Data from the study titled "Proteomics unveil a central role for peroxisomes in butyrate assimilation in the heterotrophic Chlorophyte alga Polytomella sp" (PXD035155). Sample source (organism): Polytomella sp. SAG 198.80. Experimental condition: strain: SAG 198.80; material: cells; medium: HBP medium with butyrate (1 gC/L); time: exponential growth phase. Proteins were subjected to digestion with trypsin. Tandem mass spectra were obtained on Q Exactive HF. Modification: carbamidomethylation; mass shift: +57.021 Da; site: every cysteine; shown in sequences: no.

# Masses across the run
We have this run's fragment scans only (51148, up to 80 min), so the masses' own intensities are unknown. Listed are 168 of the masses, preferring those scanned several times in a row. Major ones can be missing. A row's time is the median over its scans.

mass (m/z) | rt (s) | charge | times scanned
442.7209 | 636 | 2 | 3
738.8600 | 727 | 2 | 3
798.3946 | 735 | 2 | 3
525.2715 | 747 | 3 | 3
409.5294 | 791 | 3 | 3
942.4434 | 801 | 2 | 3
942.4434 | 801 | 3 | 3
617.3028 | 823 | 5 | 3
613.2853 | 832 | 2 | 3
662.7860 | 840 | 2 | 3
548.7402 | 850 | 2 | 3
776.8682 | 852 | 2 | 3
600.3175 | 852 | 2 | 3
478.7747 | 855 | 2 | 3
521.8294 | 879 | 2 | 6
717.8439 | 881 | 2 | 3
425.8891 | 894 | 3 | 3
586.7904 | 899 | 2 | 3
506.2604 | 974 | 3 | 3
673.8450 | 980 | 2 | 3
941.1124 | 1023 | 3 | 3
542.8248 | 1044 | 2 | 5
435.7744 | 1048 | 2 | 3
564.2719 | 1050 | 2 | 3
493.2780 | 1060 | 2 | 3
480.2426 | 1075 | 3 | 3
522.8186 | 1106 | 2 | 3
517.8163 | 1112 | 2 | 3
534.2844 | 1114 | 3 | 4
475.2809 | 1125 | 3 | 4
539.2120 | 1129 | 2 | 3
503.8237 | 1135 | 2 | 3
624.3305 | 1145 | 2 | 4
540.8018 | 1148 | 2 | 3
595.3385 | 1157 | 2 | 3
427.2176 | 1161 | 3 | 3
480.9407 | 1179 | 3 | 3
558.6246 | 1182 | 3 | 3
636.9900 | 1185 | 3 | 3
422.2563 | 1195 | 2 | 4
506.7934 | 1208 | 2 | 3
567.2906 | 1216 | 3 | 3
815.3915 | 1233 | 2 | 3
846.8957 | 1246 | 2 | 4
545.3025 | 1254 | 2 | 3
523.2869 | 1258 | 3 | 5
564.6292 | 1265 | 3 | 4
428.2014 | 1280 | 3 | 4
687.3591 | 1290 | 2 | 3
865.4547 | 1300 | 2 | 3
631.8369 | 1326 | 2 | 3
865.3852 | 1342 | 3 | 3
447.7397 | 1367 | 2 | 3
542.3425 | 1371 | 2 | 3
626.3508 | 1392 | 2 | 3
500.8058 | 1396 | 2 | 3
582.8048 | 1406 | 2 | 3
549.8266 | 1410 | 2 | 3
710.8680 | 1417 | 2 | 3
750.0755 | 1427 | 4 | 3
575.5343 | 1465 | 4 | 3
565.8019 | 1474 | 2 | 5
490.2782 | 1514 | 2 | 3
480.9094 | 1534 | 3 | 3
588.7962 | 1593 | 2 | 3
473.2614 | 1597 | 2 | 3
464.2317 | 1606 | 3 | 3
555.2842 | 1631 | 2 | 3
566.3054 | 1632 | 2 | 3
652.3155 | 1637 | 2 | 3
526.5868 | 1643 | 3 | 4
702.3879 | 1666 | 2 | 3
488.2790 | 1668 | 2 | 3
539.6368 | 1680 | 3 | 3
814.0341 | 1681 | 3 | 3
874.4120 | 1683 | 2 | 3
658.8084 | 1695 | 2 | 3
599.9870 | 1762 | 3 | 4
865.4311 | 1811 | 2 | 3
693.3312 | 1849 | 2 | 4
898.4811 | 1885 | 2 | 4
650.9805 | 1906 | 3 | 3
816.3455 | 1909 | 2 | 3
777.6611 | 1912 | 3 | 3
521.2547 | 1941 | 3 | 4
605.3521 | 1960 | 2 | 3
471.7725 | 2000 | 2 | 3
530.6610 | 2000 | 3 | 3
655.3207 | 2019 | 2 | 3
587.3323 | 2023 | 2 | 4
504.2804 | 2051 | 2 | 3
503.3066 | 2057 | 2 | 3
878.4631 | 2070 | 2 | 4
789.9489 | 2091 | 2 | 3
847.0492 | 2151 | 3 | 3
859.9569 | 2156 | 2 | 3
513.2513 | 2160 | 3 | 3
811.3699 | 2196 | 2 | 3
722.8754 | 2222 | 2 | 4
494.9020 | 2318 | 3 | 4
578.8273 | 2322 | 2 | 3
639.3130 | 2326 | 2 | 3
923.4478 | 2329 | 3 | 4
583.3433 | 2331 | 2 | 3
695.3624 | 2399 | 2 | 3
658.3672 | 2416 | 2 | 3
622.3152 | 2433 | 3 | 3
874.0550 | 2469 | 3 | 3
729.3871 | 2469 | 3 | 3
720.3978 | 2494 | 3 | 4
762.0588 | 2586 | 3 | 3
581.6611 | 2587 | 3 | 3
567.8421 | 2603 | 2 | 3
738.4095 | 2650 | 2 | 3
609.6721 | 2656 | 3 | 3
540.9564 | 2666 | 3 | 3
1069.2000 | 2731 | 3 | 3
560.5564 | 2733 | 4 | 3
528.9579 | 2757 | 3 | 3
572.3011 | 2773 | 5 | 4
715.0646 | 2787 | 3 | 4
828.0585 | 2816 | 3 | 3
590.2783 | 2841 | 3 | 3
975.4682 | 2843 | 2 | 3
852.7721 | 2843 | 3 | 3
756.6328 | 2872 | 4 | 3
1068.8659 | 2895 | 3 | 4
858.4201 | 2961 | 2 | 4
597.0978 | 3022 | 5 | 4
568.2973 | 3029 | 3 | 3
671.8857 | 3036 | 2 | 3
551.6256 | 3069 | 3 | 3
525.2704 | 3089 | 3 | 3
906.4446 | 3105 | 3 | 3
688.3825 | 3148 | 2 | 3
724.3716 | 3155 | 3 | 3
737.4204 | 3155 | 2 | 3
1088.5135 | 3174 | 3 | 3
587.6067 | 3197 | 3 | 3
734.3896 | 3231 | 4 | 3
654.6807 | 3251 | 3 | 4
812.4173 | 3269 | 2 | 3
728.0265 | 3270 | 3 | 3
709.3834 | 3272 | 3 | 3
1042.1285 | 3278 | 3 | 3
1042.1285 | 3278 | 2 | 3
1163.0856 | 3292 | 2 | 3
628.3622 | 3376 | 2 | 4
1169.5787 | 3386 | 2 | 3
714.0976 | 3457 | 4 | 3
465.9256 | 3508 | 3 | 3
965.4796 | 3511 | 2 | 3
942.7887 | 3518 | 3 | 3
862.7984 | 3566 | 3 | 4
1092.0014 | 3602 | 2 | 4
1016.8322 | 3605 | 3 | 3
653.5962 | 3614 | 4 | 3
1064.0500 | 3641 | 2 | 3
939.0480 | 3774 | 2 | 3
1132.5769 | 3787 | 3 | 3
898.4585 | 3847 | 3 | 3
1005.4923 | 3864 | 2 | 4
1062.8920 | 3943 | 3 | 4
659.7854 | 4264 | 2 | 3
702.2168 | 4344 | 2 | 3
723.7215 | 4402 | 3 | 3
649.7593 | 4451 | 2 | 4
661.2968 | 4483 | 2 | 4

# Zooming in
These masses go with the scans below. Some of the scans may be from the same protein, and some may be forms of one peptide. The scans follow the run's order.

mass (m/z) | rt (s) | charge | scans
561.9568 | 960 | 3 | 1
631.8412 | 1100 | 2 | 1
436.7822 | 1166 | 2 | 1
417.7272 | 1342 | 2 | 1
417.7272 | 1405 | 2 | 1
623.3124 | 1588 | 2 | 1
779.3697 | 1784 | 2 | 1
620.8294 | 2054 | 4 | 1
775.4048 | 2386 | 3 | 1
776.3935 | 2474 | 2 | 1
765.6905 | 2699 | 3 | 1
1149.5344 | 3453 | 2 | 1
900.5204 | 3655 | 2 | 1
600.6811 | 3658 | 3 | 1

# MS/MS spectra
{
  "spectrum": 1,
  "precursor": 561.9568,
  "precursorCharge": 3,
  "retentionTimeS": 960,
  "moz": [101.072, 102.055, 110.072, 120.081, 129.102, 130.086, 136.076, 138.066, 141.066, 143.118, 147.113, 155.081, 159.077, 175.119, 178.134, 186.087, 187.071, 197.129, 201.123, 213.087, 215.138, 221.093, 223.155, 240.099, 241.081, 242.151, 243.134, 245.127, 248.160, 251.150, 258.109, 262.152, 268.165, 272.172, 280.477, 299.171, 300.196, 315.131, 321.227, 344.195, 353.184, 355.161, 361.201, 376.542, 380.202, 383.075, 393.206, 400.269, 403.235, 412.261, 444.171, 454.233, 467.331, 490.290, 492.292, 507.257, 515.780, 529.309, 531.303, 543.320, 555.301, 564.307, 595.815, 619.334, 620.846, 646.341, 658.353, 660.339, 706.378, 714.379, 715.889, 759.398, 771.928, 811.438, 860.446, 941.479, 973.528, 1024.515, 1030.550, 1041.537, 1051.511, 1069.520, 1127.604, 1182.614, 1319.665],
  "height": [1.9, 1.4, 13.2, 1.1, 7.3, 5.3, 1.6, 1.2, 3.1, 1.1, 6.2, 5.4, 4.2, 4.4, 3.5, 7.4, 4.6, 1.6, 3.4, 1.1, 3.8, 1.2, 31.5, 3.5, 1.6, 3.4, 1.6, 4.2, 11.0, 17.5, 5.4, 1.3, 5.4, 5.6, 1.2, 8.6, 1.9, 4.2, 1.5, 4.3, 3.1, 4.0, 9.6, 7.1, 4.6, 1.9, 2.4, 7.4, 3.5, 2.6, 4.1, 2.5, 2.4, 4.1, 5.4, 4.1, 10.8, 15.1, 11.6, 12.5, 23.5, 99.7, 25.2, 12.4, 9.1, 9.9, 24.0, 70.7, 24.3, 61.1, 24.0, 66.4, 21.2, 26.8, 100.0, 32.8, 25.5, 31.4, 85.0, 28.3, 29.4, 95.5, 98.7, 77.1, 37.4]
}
Call: GEQELPGLTTEEKPR
Match probability: 0.99
Source protein: 40S ribosomal protein S6 (PPAR00522_LOCUS1364, A0A7S0UK36, Polytomella parva)
Peak assignments: 101.072 (Imm-Q) | 102.055 (Imm-E) | 155.081 (internal PG) | 159.077 (a2) | 175.119 (y1) | 187.071 (b2) | 197.129 (internal LT-H2O) | 215.138 (internal LT) | 240.099 (internal EQ-H2O) | 243.134 (internal EL) | 258.109 (internal EQ) | 268.165 (internal LPG) | 272.172 (y2) | 315.131 (b3) | 380.202 (y6++) | 400.269 (y3) | 444.171 (b4) | 515.780 (y9++) | 529.309 (y4) | 555.301 (y10-H2O++) | 564.307 (y10++) | 620.846 (y11++) | 658.353 (y5) | 759.398 (y6) | 860.446 (y7) | 973.528 (y8) | 1030.550 (y9) | 1127.604 (y10)

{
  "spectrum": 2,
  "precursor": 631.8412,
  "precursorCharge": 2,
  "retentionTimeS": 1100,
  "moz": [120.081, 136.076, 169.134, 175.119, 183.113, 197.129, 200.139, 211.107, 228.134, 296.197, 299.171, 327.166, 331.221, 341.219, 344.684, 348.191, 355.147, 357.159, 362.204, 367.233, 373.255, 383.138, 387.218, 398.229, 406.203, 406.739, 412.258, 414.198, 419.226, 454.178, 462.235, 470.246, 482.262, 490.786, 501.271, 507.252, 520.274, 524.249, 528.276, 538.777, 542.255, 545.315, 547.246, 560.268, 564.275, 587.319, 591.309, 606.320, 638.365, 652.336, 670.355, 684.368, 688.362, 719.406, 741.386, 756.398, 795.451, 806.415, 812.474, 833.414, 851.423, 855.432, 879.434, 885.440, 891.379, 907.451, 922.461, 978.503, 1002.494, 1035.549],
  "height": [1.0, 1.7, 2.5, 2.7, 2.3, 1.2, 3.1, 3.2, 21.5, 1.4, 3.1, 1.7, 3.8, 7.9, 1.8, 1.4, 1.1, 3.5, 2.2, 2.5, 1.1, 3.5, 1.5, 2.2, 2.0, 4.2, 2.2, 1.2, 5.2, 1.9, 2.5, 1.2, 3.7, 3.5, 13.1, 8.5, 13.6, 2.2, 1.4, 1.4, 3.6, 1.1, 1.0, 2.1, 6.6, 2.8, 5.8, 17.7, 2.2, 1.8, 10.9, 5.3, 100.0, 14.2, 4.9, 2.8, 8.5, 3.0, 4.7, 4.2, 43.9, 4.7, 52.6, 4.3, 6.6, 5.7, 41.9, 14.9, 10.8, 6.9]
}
Call: LNIAYPATGSQK
Match probability: 0.99
Source protein: 40S ribosomal protein S6 (PPAR00522_LOCUS1364, A0A7S0UK36, Polytomella parva)
Peak assignments: 136.076 (Imm-Y) | 200.139 (a2) | 211.107 (b2-NH3) | 228.134 (b2) | 299.171 (internal NIA) | 327.166 (internal PATG) | 341.219 (b3) | 344.684 (y7++) | 348.191 (internal IAY) | 362.204 (y3) | 412.258 (b4) | 414.198 (internal PATGS) | 419.226 (y4) | 462.235 (internal NIAY) | 520.274 (y5) | 542.255 (internal PATGSQ) | 591.309 (y6) | 670.355 (y7-H2O) | 688.362 (y7) | 833.414 (y8-H2O) | 851.423 (y8) | 922.461 (y9) | 1035.549 (y10)

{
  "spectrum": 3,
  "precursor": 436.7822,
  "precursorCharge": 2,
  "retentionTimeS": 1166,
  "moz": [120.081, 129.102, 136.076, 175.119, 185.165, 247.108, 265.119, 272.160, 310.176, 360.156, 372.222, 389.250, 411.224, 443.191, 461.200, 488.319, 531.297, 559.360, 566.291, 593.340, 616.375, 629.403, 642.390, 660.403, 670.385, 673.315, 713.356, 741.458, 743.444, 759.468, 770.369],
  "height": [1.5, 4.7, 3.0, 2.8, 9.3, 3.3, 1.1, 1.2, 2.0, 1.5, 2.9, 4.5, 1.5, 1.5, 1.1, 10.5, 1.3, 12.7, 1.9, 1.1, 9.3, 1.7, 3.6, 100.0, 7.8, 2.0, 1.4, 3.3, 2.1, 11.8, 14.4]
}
Call: LVTAVTLR
Match probability: 0.99
Source protein: 40S ribosomal protein S6 (PPAR00522_LOCUS1364, A0A7S0UK36, Polytomella parva)
Peak assignments: 175.119 (y1) | 185.165 (a2) | 272.160 (internal VTA) | 372.222 (y3-NH3) | 389.250 (y3) | 488.319 (y4) | 559.360 (y5) | 642.390 (y6-H2O) | 660.403 (y6) | 741.458 (y7-H2O) | 759.468 (y7)

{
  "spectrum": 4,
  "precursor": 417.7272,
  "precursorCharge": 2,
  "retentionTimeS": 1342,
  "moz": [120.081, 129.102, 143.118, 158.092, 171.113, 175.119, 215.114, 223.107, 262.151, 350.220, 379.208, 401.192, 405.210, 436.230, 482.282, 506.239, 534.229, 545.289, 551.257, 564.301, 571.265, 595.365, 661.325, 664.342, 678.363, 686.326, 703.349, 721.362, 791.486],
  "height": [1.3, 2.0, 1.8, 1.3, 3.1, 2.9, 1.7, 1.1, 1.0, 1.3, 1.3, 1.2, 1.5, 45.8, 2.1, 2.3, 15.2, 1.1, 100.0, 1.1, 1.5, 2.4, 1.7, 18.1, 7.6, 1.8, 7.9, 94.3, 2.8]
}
Call: IVADNFR
Match probability: 0.90
Source protein: Uncharacterized protein (PPAR00522_LOCUS12924, A0A7S0YI26, Polytomella parva)
Peak assignments: 120.081 (Imm-F) | 143.118 (internal VA-CO) | 158.092 (y1-NH3) | 171.113 (internal VA) | 175.119 (y1) | 436.230 (y3) | 534.229 (y4-NH3) | 551.257 (y4) | 703.349 (y6-H2O) | 721.362 (y6)

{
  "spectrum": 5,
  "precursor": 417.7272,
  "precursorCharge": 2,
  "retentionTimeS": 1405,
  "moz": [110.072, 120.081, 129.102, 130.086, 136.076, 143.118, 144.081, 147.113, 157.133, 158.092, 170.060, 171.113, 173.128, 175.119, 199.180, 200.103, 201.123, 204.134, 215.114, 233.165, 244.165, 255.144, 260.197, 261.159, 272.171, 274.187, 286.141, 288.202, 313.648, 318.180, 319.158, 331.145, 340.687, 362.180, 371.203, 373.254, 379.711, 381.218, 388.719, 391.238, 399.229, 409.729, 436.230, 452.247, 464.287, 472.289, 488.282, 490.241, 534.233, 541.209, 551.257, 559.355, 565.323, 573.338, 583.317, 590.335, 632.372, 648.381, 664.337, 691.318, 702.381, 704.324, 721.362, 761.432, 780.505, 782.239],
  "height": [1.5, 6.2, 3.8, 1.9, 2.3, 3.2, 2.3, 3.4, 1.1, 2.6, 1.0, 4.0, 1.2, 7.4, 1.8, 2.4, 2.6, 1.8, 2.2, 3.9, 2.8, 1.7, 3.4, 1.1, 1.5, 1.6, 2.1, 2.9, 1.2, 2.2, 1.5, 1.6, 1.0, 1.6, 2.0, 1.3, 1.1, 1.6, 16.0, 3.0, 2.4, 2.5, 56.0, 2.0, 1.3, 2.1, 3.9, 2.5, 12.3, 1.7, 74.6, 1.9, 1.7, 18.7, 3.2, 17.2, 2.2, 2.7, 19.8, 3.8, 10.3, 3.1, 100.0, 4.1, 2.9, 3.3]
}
Same precursor as scan 4. Shared peaks include scan 4's y1, y3, y4 and y6.
Call: IVADNFR
Match probability: 0.80
Source protein: Uncharacterized protein (PPAR00522_LOCUS12924, A0A7S0YI26, Polytomella parva), if the peptide is right
Peak assignments: 120.081 (Imm-F) | 143.118 (internal VA-CO) | 158.092 (y1-NH3) | 171.113 (internal VA) | 175.119 (y1) | 286.141 (internal VAD) | 436.230 (y3) | 534.233 (y4-NH3) | 551.257 (y4) | 721.362 (y6)

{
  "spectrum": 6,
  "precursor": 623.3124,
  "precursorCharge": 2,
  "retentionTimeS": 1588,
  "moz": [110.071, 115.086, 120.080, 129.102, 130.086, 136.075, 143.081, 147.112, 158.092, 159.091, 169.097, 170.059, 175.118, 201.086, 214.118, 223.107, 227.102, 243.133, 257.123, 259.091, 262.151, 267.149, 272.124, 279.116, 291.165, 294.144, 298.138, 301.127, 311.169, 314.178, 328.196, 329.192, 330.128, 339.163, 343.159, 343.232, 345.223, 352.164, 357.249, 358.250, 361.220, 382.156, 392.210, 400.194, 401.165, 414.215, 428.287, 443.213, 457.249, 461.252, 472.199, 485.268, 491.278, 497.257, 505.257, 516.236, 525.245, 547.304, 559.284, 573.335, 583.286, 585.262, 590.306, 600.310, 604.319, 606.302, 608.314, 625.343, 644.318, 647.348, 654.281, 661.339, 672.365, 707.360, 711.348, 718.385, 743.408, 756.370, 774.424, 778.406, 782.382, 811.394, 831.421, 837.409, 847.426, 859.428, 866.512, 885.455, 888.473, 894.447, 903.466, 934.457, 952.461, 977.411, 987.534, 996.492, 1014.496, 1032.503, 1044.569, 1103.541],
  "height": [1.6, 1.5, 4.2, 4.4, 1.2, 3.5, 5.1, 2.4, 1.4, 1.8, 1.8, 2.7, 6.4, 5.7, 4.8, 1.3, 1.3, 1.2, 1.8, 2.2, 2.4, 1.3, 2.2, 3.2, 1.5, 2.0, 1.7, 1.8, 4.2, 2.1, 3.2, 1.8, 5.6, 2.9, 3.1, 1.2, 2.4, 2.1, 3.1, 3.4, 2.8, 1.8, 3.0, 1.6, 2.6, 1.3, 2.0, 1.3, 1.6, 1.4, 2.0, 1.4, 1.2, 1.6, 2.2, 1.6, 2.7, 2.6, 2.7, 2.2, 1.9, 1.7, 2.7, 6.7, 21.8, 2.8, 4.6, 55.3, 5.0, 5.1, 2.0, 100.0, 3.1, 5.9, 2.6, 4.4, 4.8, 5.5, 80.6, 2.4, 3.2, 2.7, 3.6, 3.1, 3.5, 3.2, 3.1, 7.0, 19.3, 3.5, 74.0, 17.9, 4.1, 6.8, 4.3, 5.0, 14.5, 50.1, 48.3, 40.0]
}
Call: AAAEELGGWVSR
Match probability: 0.99
Source protein: Uncharacterized protein (PPAR00522_LOCUS11504, A0A7S0V208, Polytomella parva)
Peak assignments: 115.086 (a2) | 143.081 (b2) | 158.092 (y1-NH3) | 159.091 (Imm-W) | 175.118 (y1) | 201.086 (internal AE) | 214.118 (b3) | 243.133 (internal EL) | 259.091 (internal EE) | 262.151 (y2) | 272.124 (internal AAE) | 301.127 (internal GGW) | 330.128 (internal AEE) | 343.159 (b4) | 361.220 (y3) | 400.194 (internal GGWV) | 401.165 (internal AAEE) | 414.215 (internal LGGW) | 443.213 (internal AEEL) | 472.199 (b5) | 604.319 (y5) | 644.318 (y6-NH3) | 661.339 (y6) | 774.424 (y7) | 885.455 (y8-H2O) | 903.466 (y8) | 1014.496 (y9-H2O) | 1032.503 (y9) | 1103.541 (y10)

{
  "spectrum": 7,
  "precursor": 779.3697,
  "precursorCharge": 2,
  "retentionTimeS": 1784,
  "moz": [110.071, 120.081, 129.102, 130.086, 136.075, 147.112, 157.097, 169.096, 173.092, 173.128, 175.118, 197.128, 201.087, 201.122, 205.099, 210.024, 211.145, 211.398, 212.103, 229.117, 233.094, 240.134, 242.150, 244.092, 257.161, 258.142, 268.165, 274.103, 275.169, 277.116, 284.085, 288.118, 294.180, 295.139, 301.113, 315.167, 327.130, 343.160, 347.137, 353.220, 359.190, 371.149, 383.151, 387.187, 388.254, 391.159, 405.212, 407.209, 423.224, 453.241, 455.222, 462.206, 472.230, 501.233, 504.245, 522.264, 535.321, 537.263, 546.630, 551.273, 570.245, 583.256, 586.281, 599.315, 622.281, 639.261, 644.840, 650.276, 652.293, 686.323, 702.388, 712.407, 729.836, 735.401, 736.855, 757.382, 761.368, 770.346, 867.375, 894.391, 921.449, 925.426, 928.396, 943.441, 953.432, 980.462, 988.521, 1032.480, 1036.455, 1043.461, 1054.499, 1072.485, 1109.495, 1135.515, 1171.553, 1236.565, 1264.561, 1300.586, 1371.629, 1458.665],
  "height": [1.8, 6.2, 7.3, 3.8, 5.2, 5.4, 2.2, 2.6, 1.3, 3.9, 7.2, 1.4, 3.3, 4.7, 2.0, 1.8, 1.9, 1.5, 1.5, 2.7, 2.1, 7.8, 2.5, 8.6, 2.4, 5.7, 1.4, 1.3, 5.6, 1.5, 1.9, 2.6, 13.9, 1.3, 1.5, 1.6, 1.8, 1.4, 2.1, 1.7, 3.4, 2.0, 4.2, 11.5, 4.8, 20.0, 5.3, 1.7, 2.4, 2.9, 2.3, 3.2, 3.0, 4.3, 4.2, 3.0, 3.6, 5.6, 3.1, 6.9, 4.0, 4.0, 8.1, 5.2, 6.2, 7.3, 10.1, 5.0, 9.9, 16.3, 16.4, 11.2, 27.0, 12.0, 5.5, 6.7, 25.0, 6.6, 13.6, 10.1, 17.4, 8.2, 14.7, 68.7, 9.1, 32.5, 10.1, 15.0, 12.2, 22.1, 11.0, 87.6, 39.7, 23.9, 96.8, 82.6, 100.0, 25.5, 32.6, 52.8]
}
Call: VSAEVEGEALGAEFK plus a sodium ion in place of a proton (+21.982 Da), site not determined
Match probability: 0.90
Source protein: 40S ribosomal protein S6 (PPAR00522_LOCUS1364, A0A7S0UK36, Polytomella parva)
Peak assignments: 120.081 (Imm-F) | 129.102 (y1-H2O) | 130.086 (y1-NH3) | 147.112 (y1) | 169.096 (b2-H2O) | 173.092 (internal AE-CO) | 201.087 (internal AE) | 201.122 (internal EV-CO) | 229.117 (internal EV) | 240.134 (b3-H2O) | 242.150 (internal ALG) | 258.142 (b3) | 277.116 (internal EF) | 288.118 (internal SAE) | 294.180 (y2) | 359.190 (a4) | 387.187 (b4) | 405.212 (y3-H2O) | 423.224 (y3) | 472.230 (y9++) | 551.273 (y5) | 586.281 (y11++) | 686.323 (y13++) | 729.836 (y14++) | 735.401 (y7) | 894.391 (b9) | 925.426 (y9-H2O) | 943.441 (y9) | 1072.485 (y10) | 1135.515 (b12) | 1171.553 (y11) | 1236.565 (a13) | 1264.561 (b13) | 1300.586 (y12) | 1371.629 (y13) | 1458.665 (y14)

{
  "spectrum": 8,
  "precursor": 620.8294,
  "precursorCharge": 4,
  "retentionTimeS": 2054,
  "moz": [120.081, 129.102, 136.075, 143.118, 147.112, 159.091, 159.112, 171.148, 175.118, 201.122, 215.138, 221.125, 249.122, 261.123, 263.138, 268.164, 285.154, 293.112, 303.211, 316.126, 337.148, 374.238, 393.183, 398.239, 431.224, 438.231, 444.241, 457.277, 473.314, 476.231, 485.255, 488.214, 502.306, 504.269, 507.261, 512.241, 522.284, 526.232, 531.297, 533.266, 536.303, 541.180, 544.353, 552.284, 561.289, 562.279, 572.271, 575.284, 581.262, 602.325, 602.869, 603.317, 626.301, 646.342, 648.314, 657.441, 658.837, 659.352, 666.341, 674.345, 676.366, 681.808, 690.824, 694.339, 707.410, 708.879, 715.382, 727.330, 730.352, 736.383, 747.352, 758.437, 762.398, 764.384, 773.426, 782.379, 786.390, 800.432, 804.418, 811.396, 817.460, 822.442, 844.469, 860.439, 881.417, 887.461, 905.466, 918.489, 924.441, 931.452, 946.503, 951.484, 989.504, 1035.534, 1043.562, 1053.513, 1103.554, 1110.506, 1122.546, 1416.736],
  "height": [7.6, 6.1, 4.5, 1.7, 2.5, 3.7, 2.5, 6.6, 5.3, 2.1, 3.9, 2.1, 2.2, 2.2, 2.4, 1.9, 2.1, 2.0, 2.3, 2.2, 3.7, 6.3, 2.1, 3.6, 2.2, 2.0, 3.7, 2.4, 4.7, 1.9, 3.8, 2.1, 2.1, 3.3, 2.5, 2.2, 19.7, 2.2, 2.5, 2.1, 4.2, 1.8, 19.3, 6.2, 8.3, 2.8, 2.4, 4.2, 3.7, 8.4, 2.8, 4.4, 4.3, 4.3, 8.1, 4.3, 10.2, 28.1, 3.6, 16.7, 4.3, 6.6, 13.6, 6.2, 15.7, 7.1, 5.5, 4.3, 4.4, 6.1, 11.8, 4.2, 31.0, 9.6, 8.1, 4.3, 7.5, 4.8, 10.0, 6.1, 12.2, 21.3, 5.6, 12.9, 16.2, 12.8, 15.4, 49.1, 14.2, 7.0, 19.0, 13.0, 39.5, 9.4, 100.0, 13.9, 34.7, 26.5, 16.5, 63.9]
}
Call: VVATLCYEKPYLPECLQLKR
Match probability: 0.90
Source protein: Uncharacterized protein (PPAR00522_LOCUS1802, A0A7S0UKM7, Polytomella parva)
Peak assignments: 136.075 (Imm-Y) | 171.148 (a2) | 175.118 (y1) | 303.211 (y2) | 522.284 (y8++) | 544.353 (y4) | 657.441 (y5) | 666.341 (y15+++) | 708.879 (y11++) | 800.432 (y6-NH3) | 817.460 (y6) | 946.503 (y7) | 1043.562 (y8) | 1416.736 (y11)
Apparently also in the isolation window: DKSIMVWEIEEGNEDYAVAKR, 4+, precursor 621.30. Ions: 444.241 (b4) | 473.314 (y4) | 575.284 (b5) | 822.442 (y7) | 951.484 (y8) | 1122.546 (y10)

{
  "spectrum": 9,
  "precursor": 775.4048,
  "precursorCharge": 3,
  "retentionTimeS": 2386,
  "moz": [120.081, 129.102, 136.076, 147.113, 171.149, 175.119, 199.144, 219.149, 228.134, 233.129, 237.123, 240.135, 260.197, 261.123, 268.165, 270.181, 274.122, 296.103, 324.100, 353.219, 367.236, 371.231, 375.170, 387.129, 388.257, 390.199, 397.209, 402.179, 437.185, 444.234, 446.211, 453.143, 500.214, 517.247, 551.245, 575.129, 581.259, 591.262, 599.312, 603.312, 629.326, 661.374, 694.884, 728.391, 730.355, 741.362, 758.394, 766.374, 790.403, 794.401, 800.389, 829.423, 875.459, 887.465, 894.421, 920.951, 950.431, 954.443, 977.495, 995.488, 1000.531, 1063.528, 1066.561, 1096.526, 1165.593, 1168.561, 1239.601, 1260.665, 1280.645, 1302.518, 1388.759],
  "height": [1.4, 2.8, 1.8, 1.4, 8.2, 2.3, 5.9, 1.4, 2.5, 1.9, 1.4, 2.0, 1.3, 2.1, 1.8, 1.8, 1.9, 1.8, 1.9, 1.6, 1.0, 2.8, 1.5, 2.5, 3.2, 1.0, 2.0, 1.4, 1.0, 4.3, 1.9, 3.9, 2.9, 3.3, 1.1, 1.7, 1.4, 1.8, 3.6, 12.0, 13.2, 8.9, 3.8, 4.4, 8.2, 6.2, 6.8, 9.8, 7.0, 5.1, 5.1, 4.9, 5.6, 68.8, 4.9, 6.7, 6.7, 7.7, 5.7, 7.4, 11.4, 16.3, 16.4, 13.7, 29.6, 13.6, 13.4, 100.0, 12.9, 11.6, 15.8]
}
Compared with scan 8, the neutral mass is about 156.10 Da lighter. Shifted by that mass, divided by the ion's charge: that scan's y2 to 147.113 (y1 here), y4 to 388.257 (y3 here), y6 to 661.374 (y5 here), y8 to 887.465 (y7 here), y8++ to 444.234 (y7++ here).
Call: VVATLCYEKPYLPECLQLK
Match probability: 0.99
Source protein: Uncharacterized protein (PPAR00522_LOCUS1802, A0A7S0UKM7, Polytomella parva)
Peak assignments: 129.102 (y1-H2O) | 136.076 (Imm-Y) | 147.113 (y1) | 171.149 (a2) | 199.144 (b2) | 233.129 (internal PY-CO) | 260.197 (y2) | 261.123 (internal PY) | 270.181 (b3) | 274.122 (internal LC) | 324.100 (internal CY) | 353.219 (b4-H2O) | 371.231 (b4) | 375.170 (internal TLC) | 388.257 (y3) | 402.179 (internal CLQ) | 437.185 (internal LCY) | 444.234 (y7++) | 453.143 (internal CYE) | 500.214 (internal LPEC) | 661.374 (y5) | 694.884 (y11++) | 741.362 (internal PECLQL) | 887.465 (y7) | 920.951 (y14++) | 977.495 (y15++) | 1063.528 (y17++) | 1260.665 (y10) | 1388.759 (y11)

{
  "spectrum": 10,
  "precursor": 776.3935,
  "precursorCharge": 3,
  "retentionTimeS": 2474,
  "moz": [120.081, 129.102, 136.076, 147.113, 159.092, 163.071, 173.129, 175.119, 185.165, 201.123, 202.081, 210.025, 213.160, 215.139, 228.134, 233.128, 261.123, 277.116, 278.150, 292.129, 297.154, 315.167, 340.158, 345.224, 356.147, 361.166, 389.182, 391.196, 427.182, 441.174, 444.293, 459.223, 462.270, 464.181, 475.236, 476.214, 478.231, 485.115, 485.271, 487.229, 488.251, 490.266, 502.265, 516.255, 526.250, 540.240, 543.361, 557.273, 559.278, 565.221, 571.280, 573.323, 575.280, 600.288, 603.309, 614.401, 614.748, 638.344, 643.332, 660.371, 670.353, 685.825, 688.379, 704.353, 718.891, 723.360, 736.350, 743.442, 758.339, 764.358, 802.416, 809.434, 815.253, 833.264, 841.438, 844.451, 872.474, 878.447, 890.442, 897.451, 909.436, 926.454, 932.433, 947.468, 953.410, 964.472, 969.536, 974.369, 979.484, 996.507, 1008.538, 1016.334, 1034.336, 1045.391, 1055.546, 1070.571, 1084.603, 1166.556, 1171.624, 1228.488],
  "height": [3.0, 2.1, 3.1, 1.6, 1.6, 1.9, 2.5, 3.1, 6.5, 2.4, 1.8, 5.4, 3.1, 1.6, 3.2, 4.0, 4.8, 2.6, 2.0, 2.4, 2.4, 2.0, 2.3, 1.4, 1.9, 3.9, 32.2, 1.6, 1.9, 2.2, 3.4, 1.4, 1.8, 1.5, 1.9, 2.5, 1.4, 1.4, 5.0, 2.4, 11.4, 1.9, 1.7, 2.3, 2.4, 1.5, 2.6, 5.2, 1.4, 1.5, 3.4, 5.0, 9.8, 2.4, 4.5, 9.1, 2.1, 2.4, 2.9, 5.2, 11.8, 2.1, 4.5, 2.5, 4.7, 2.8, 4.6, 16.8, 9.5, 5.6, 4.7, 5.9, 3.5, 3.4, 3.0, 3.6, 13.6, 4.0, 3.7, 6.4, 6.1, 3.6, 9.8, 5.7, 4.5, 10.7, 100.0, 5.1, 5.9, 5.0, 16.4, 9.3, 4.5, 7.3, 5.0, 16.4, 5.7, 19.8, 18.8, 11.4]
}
Call: AANTFYLVNCTTPEEAVVVAR isolated at M+2
Match probability: 0.98
Source protein: Uncharacterized protein (PPAR00522_LOCUS11504, A0A7S0V208, Polytomella parva)
Peak assignments: 120.081 (Imm-F) | 136.076 (Imm-Y) | 175.119 (y1) | 340.158 (b4-H2O) | 345.224 (y3) | 356.147 (internal PEE) | 427.182 (internal PEEA) | 444.293 (y4) | 485.271 (y9++) | 487.229 (b5-H2O) | 490.266 (internal YLVN) | 526.250 (internal PEEAV) | 543.361 (y5) | 614.401 (y6) | 723.360 (y13++) | 743.442 (y7) | 764.358 (b7-NH3) | 969.536 (y9) | 1171.624 (y11)

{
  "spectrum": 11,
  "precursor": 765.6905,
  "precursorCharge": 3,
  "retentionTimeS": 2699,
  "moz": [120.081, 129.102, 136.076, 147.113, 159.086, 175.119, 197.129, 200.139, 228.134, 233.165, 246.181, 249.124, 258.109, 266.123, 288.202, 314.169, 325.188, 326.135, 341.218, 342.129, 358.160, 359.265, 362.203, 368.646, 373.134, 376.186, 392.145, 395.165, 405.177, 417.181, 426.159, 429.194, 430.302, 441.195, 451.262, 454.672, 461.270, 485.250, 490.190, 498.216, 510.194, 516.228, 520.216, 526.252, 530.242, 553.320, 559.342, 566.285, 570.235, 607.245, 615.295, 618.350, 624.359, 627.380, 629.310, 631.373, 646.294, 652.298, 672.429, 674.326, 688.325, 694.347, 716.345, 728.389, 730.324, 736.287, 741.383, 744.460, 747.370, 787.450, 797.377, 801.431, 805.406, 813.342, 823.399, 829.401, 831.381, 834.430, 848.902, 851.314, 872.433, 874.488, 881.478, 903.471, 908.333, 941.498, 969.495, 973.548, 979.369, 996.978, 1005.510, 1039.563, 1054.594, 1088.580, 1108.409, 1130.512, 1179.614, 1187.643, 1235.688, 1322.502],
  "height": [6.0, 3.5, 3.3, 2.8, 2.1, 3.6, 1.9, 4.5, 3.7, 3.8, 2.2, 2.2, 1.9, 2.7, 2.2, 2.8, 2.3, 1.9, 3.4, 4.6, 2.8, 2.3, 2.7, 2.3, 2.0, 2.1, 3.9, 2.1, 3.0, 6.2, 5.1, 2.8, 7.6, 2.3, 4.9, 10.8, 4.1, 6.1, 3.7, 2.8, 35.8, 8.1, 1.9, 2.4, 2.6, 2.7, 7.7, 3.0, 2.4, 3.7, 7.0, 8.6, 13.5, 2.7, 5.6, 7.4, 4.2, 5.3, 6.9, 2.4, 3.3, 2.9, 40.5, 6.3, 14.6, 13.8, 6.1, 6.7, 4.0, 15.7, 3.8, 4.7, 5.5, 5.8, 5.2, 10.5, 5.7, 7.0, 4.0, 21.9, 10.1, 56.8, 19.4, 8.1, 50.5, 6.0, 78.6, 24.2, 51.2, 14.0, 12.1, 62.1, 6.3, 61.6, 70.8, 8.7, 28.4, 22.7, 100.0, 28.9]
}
Call: HQEDPEDGAEVDVSDIEALVK
Match probability: 0.99
Source protein: Uncharacterized protein (PPAR00522_LOCUS11504, A0A7S0V208, Polytomella parva)
Peak assignments: 129.102 (y1-H2O) | 147.113 (y1) | 246.181 (y2) | 258.109 (internal QE) | 266.123 (b2) | 314.169 (internal VDV) | 342.129 (internal EDP) | 358.160 (internal DIE) | 359.265 (y3) | 368.646 (b6++) | 373.134 (internal QED) | 395.165 (b3) | 426.159 (b7++) | 429.194 (internal DIEA) | 430.302 (y4) | 454.672 (b8++) | 490.190 (b9++) | 510.194 (b4) | 559.342 (y5) | 607.245 (b5) | 672.429 (y6) | 736.287 (b6) | 787.450 (y7) | 851.314 (b7) | 874.488 (y8) | 908.333 (b8) | 973.548 (y9) | 979.369 (b9) | 1088.580 (y10) | 1108.409 (b10) | 1187.643 (y11) | 1322.502 (b12)

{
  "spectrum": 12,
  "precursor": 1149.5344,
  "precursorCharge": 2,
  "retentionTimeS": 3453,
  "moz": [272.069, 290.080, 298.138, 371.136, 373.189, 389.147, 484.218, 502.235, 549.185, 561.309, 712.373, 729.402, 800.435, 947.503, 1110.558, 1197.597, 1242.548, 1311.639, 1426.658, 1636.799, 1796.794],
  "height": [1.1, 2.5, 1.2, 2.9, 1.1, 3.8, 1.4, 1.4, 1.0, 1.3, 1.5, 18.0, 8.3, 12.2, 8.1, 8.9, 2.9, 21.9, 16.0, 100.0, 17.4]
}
Call: ECVLCPLDNSYFAPAWLSR
Match probability: 0.99
Source protein: Uncharacterized protein (PPAR00522_LOCUS1802, A0A7S0UKM7, Polytomella parva)
Peak assignments: 272.069 (b2-H2O) | 290.080 (b2) | 371.136 (b3-H2O) | 373.189 (internal CVL) | 389.147 (b3) | 484.218 (b4-H2O) | 502.235 (b4) | 561.309 (y4) | 712.373 (y6-NH3) | 729.402 (y6) | 800.435 (y7) | 947.503 (y8) | 1110.558 (y9) | 1197.597 (y10) | 1311.639 (y11) | 1426.658 (y12) | 1636.799 (y14)

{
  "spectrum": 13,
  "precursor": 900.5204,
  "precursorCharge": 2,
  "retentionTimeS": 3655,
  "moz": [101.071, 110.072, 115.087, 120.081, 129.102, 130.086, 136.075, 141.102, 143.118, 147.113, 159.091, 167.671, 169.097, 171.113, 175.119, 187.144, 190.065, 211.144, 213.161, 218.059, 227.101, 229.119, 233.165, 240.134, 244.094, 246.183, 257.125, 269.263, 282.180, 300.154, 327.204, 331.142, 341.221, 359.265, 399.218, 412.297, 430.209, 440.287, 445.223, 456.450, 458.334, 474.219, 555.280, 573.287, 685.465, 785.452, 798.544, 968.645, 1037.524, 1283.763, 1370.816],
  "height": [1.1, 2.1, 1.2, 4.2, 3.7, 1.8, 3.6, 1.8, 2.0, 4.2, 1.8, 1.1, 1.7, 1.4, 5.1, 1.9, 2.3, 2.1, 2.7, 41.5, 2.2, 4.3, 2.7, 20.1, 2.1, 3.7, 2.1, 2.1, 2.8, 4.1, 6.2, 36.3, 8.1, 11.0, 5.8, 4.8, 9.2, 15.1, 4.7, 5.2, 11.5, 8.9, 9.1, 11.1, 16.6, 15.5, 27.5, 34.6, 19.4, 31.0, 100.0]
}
Call: GCIVSSDLAVLNLVIVK
Match probability: 0.99
Source protein: 40S ribosomal protein S6 (PPAR00522_LOCUS1364, A0A7S0UK36, Polytomella parva)
Peak assignments: 129.102 (y1-H2O) | 130.086 (y1-NH3) | 143.118 (internal AV-CO) | 147.113 (y1) | 171.113 (internal AV) | 190.065 (a2) | 213.161 (internal IV) | 218.059 (b2) | 229.119 (internal DL) | 246.183 (y2) | 300.154 (internal DLA) | 327.204 (internal VLN) | 331.142 (b3) | 359.265 (y3) | 430.209 (b4) | 440.287 (internal VLNL) | 458.334 (y4) | 685.465 (y6) | 798.544 (y7) | 968.645 (y9) | 1370.816 (y13)

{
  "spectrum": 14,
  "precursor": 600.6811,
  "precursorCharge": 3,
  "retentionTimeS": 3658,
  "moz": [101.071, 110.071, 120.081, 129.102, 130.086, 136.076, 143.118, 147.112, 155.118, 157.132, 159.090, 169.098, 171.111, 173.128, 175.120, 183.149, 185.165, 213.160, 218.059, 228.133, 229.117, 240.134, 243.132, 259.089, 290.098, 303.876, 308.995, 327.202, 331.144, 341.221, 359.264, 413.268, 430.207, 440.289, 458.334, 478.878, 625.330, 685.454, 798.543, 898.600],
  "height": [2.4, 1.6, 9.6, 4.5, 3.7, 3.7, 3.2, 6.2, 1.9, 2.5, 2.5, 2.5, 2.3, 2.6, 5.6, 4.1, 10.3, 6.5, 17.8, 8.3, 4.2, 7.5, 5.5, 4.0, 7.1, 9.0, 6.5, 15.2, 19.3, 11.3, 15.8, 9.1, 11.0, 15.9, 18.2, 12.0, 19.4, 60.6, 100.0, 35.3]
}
The same neutral mass as scan 13, in a different charge state and at about the same time. Recurring here: that scan's b2, b3, b4, y1, y3, y4, y6 and y7.
Call: GCIVSSDLAVLNLVIVK
Match probability: 0.99
Source protein: 40S ribosomal protein S6 (PPAR00522_LOCUS1364, A0A7S0UK36, Polytomella parva)
Peak assignments: 129.102 (y1-H2O) | 130.086 (y1-NH3) | 143.118 (internal AV-CO) | 147.112 (y1) | 171.111 (internal AV) | 185.165 (internal IV-CO) | 213.160 (internal IV) | 218.059 (b2) | 228.133 (internal LN) | 229.117 (internal DL) | 290.098 (internal SSD) | 327.202 (internal VLN) | 331.144 (b3) | 359.264 (y3) | 430.207 (b4) | 458.334 (y4) | 685.454 (y6) | 798.543 (y7)

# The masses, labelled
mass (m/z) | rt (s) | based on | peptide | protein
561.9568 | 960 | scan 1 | GEQELPGLTTEEKPR | 40S ribosomal protein S6 (A0A7S0UK36)
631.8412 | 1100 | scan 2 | LNIAYPATGSQK | 40S ribosomal protein S6 (A0A7S0UK36)
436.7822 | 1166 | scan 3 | LVTAVTLR | 40S ribosomal protein S6 (A0A7S0UK36)
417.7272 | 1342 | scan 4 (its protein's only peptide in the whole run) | IVADNFR | Uncharacterized protein (A0A7S0YI26) (rests on one peptide)
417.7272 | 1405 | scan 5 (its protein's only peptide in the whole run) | IVADNFR (uncertain) | Uncharacterized protein (A0A7S0YI26), if the peptide is right (rests on one peptide)
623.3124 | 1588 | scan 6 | AAAEELGGWVSR | Uncharacterized protein (A0A7S0V208)
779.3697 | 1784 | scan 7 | VSAEVEGEALGAEFK with a sodium ion in place of a proton (+21.982 Da); the site is not settled | 40S ribosomal protein S6 (A0A7S0UK36)
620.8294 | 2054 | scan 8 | VVATLCYEKPYLPECLQLKR | Uncharacterized protein (A0A7S0UKM7)
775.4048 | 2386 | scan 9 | VVATLCYEKPYLPECLQLK | Uncharacterized protein (A0A7S0UKM7)
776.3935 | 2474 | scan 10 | AANTFYLVNCTTPEEAVVVAR isolated at M+2 | Uncharacterized protein (A0A7S0V208)
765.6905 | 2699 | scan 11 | HQEDPEDGAEVDVSDIEALVK | Uncharacterized protein (A0A7S0V208)
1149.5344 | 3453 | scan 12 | ECVLCPLDNSYFAPAWLSR | Uncharacterized protein (A0A7S0UKM7)
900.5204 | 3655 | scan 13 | GCIVSSDLAVLNLVIVK | 40S ribosomal protein S6 (A0A7S0UK36)
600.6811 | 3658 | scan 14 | GCIVSSDLAVLNLVIVK | 40S ribosomal protein S6 (A0A7S0UK36)

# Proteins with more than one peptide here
- Scans 1, 2, 3, 7, 13 and 14: 5 peptides of 40S ribosomal protein S6 (PPAR00522_LOCUS1364, A0A7S0UK36, Polytomella parva). These scans cover residues 3-14, 32-46, 101-117, 119-133 and 182-189 of its 250 residues.
- Scans 6, 10 and 11: 3 peptides of Uncharacterized protein (PPAR00522_LOCUS11504, A0A7S0V208, Polytomella parva). These scans cover residues 138-149, 165-185 and 200-220 of its 238 residues.
- Scans 8, 9 and 12: 3 peptides of Uncharacterized protein (PPAR00522_LOCUS1802, A0A7S0UKM7, Polytomella parva). These scans cover residues 33-51 and 92-111 of its 347 residues.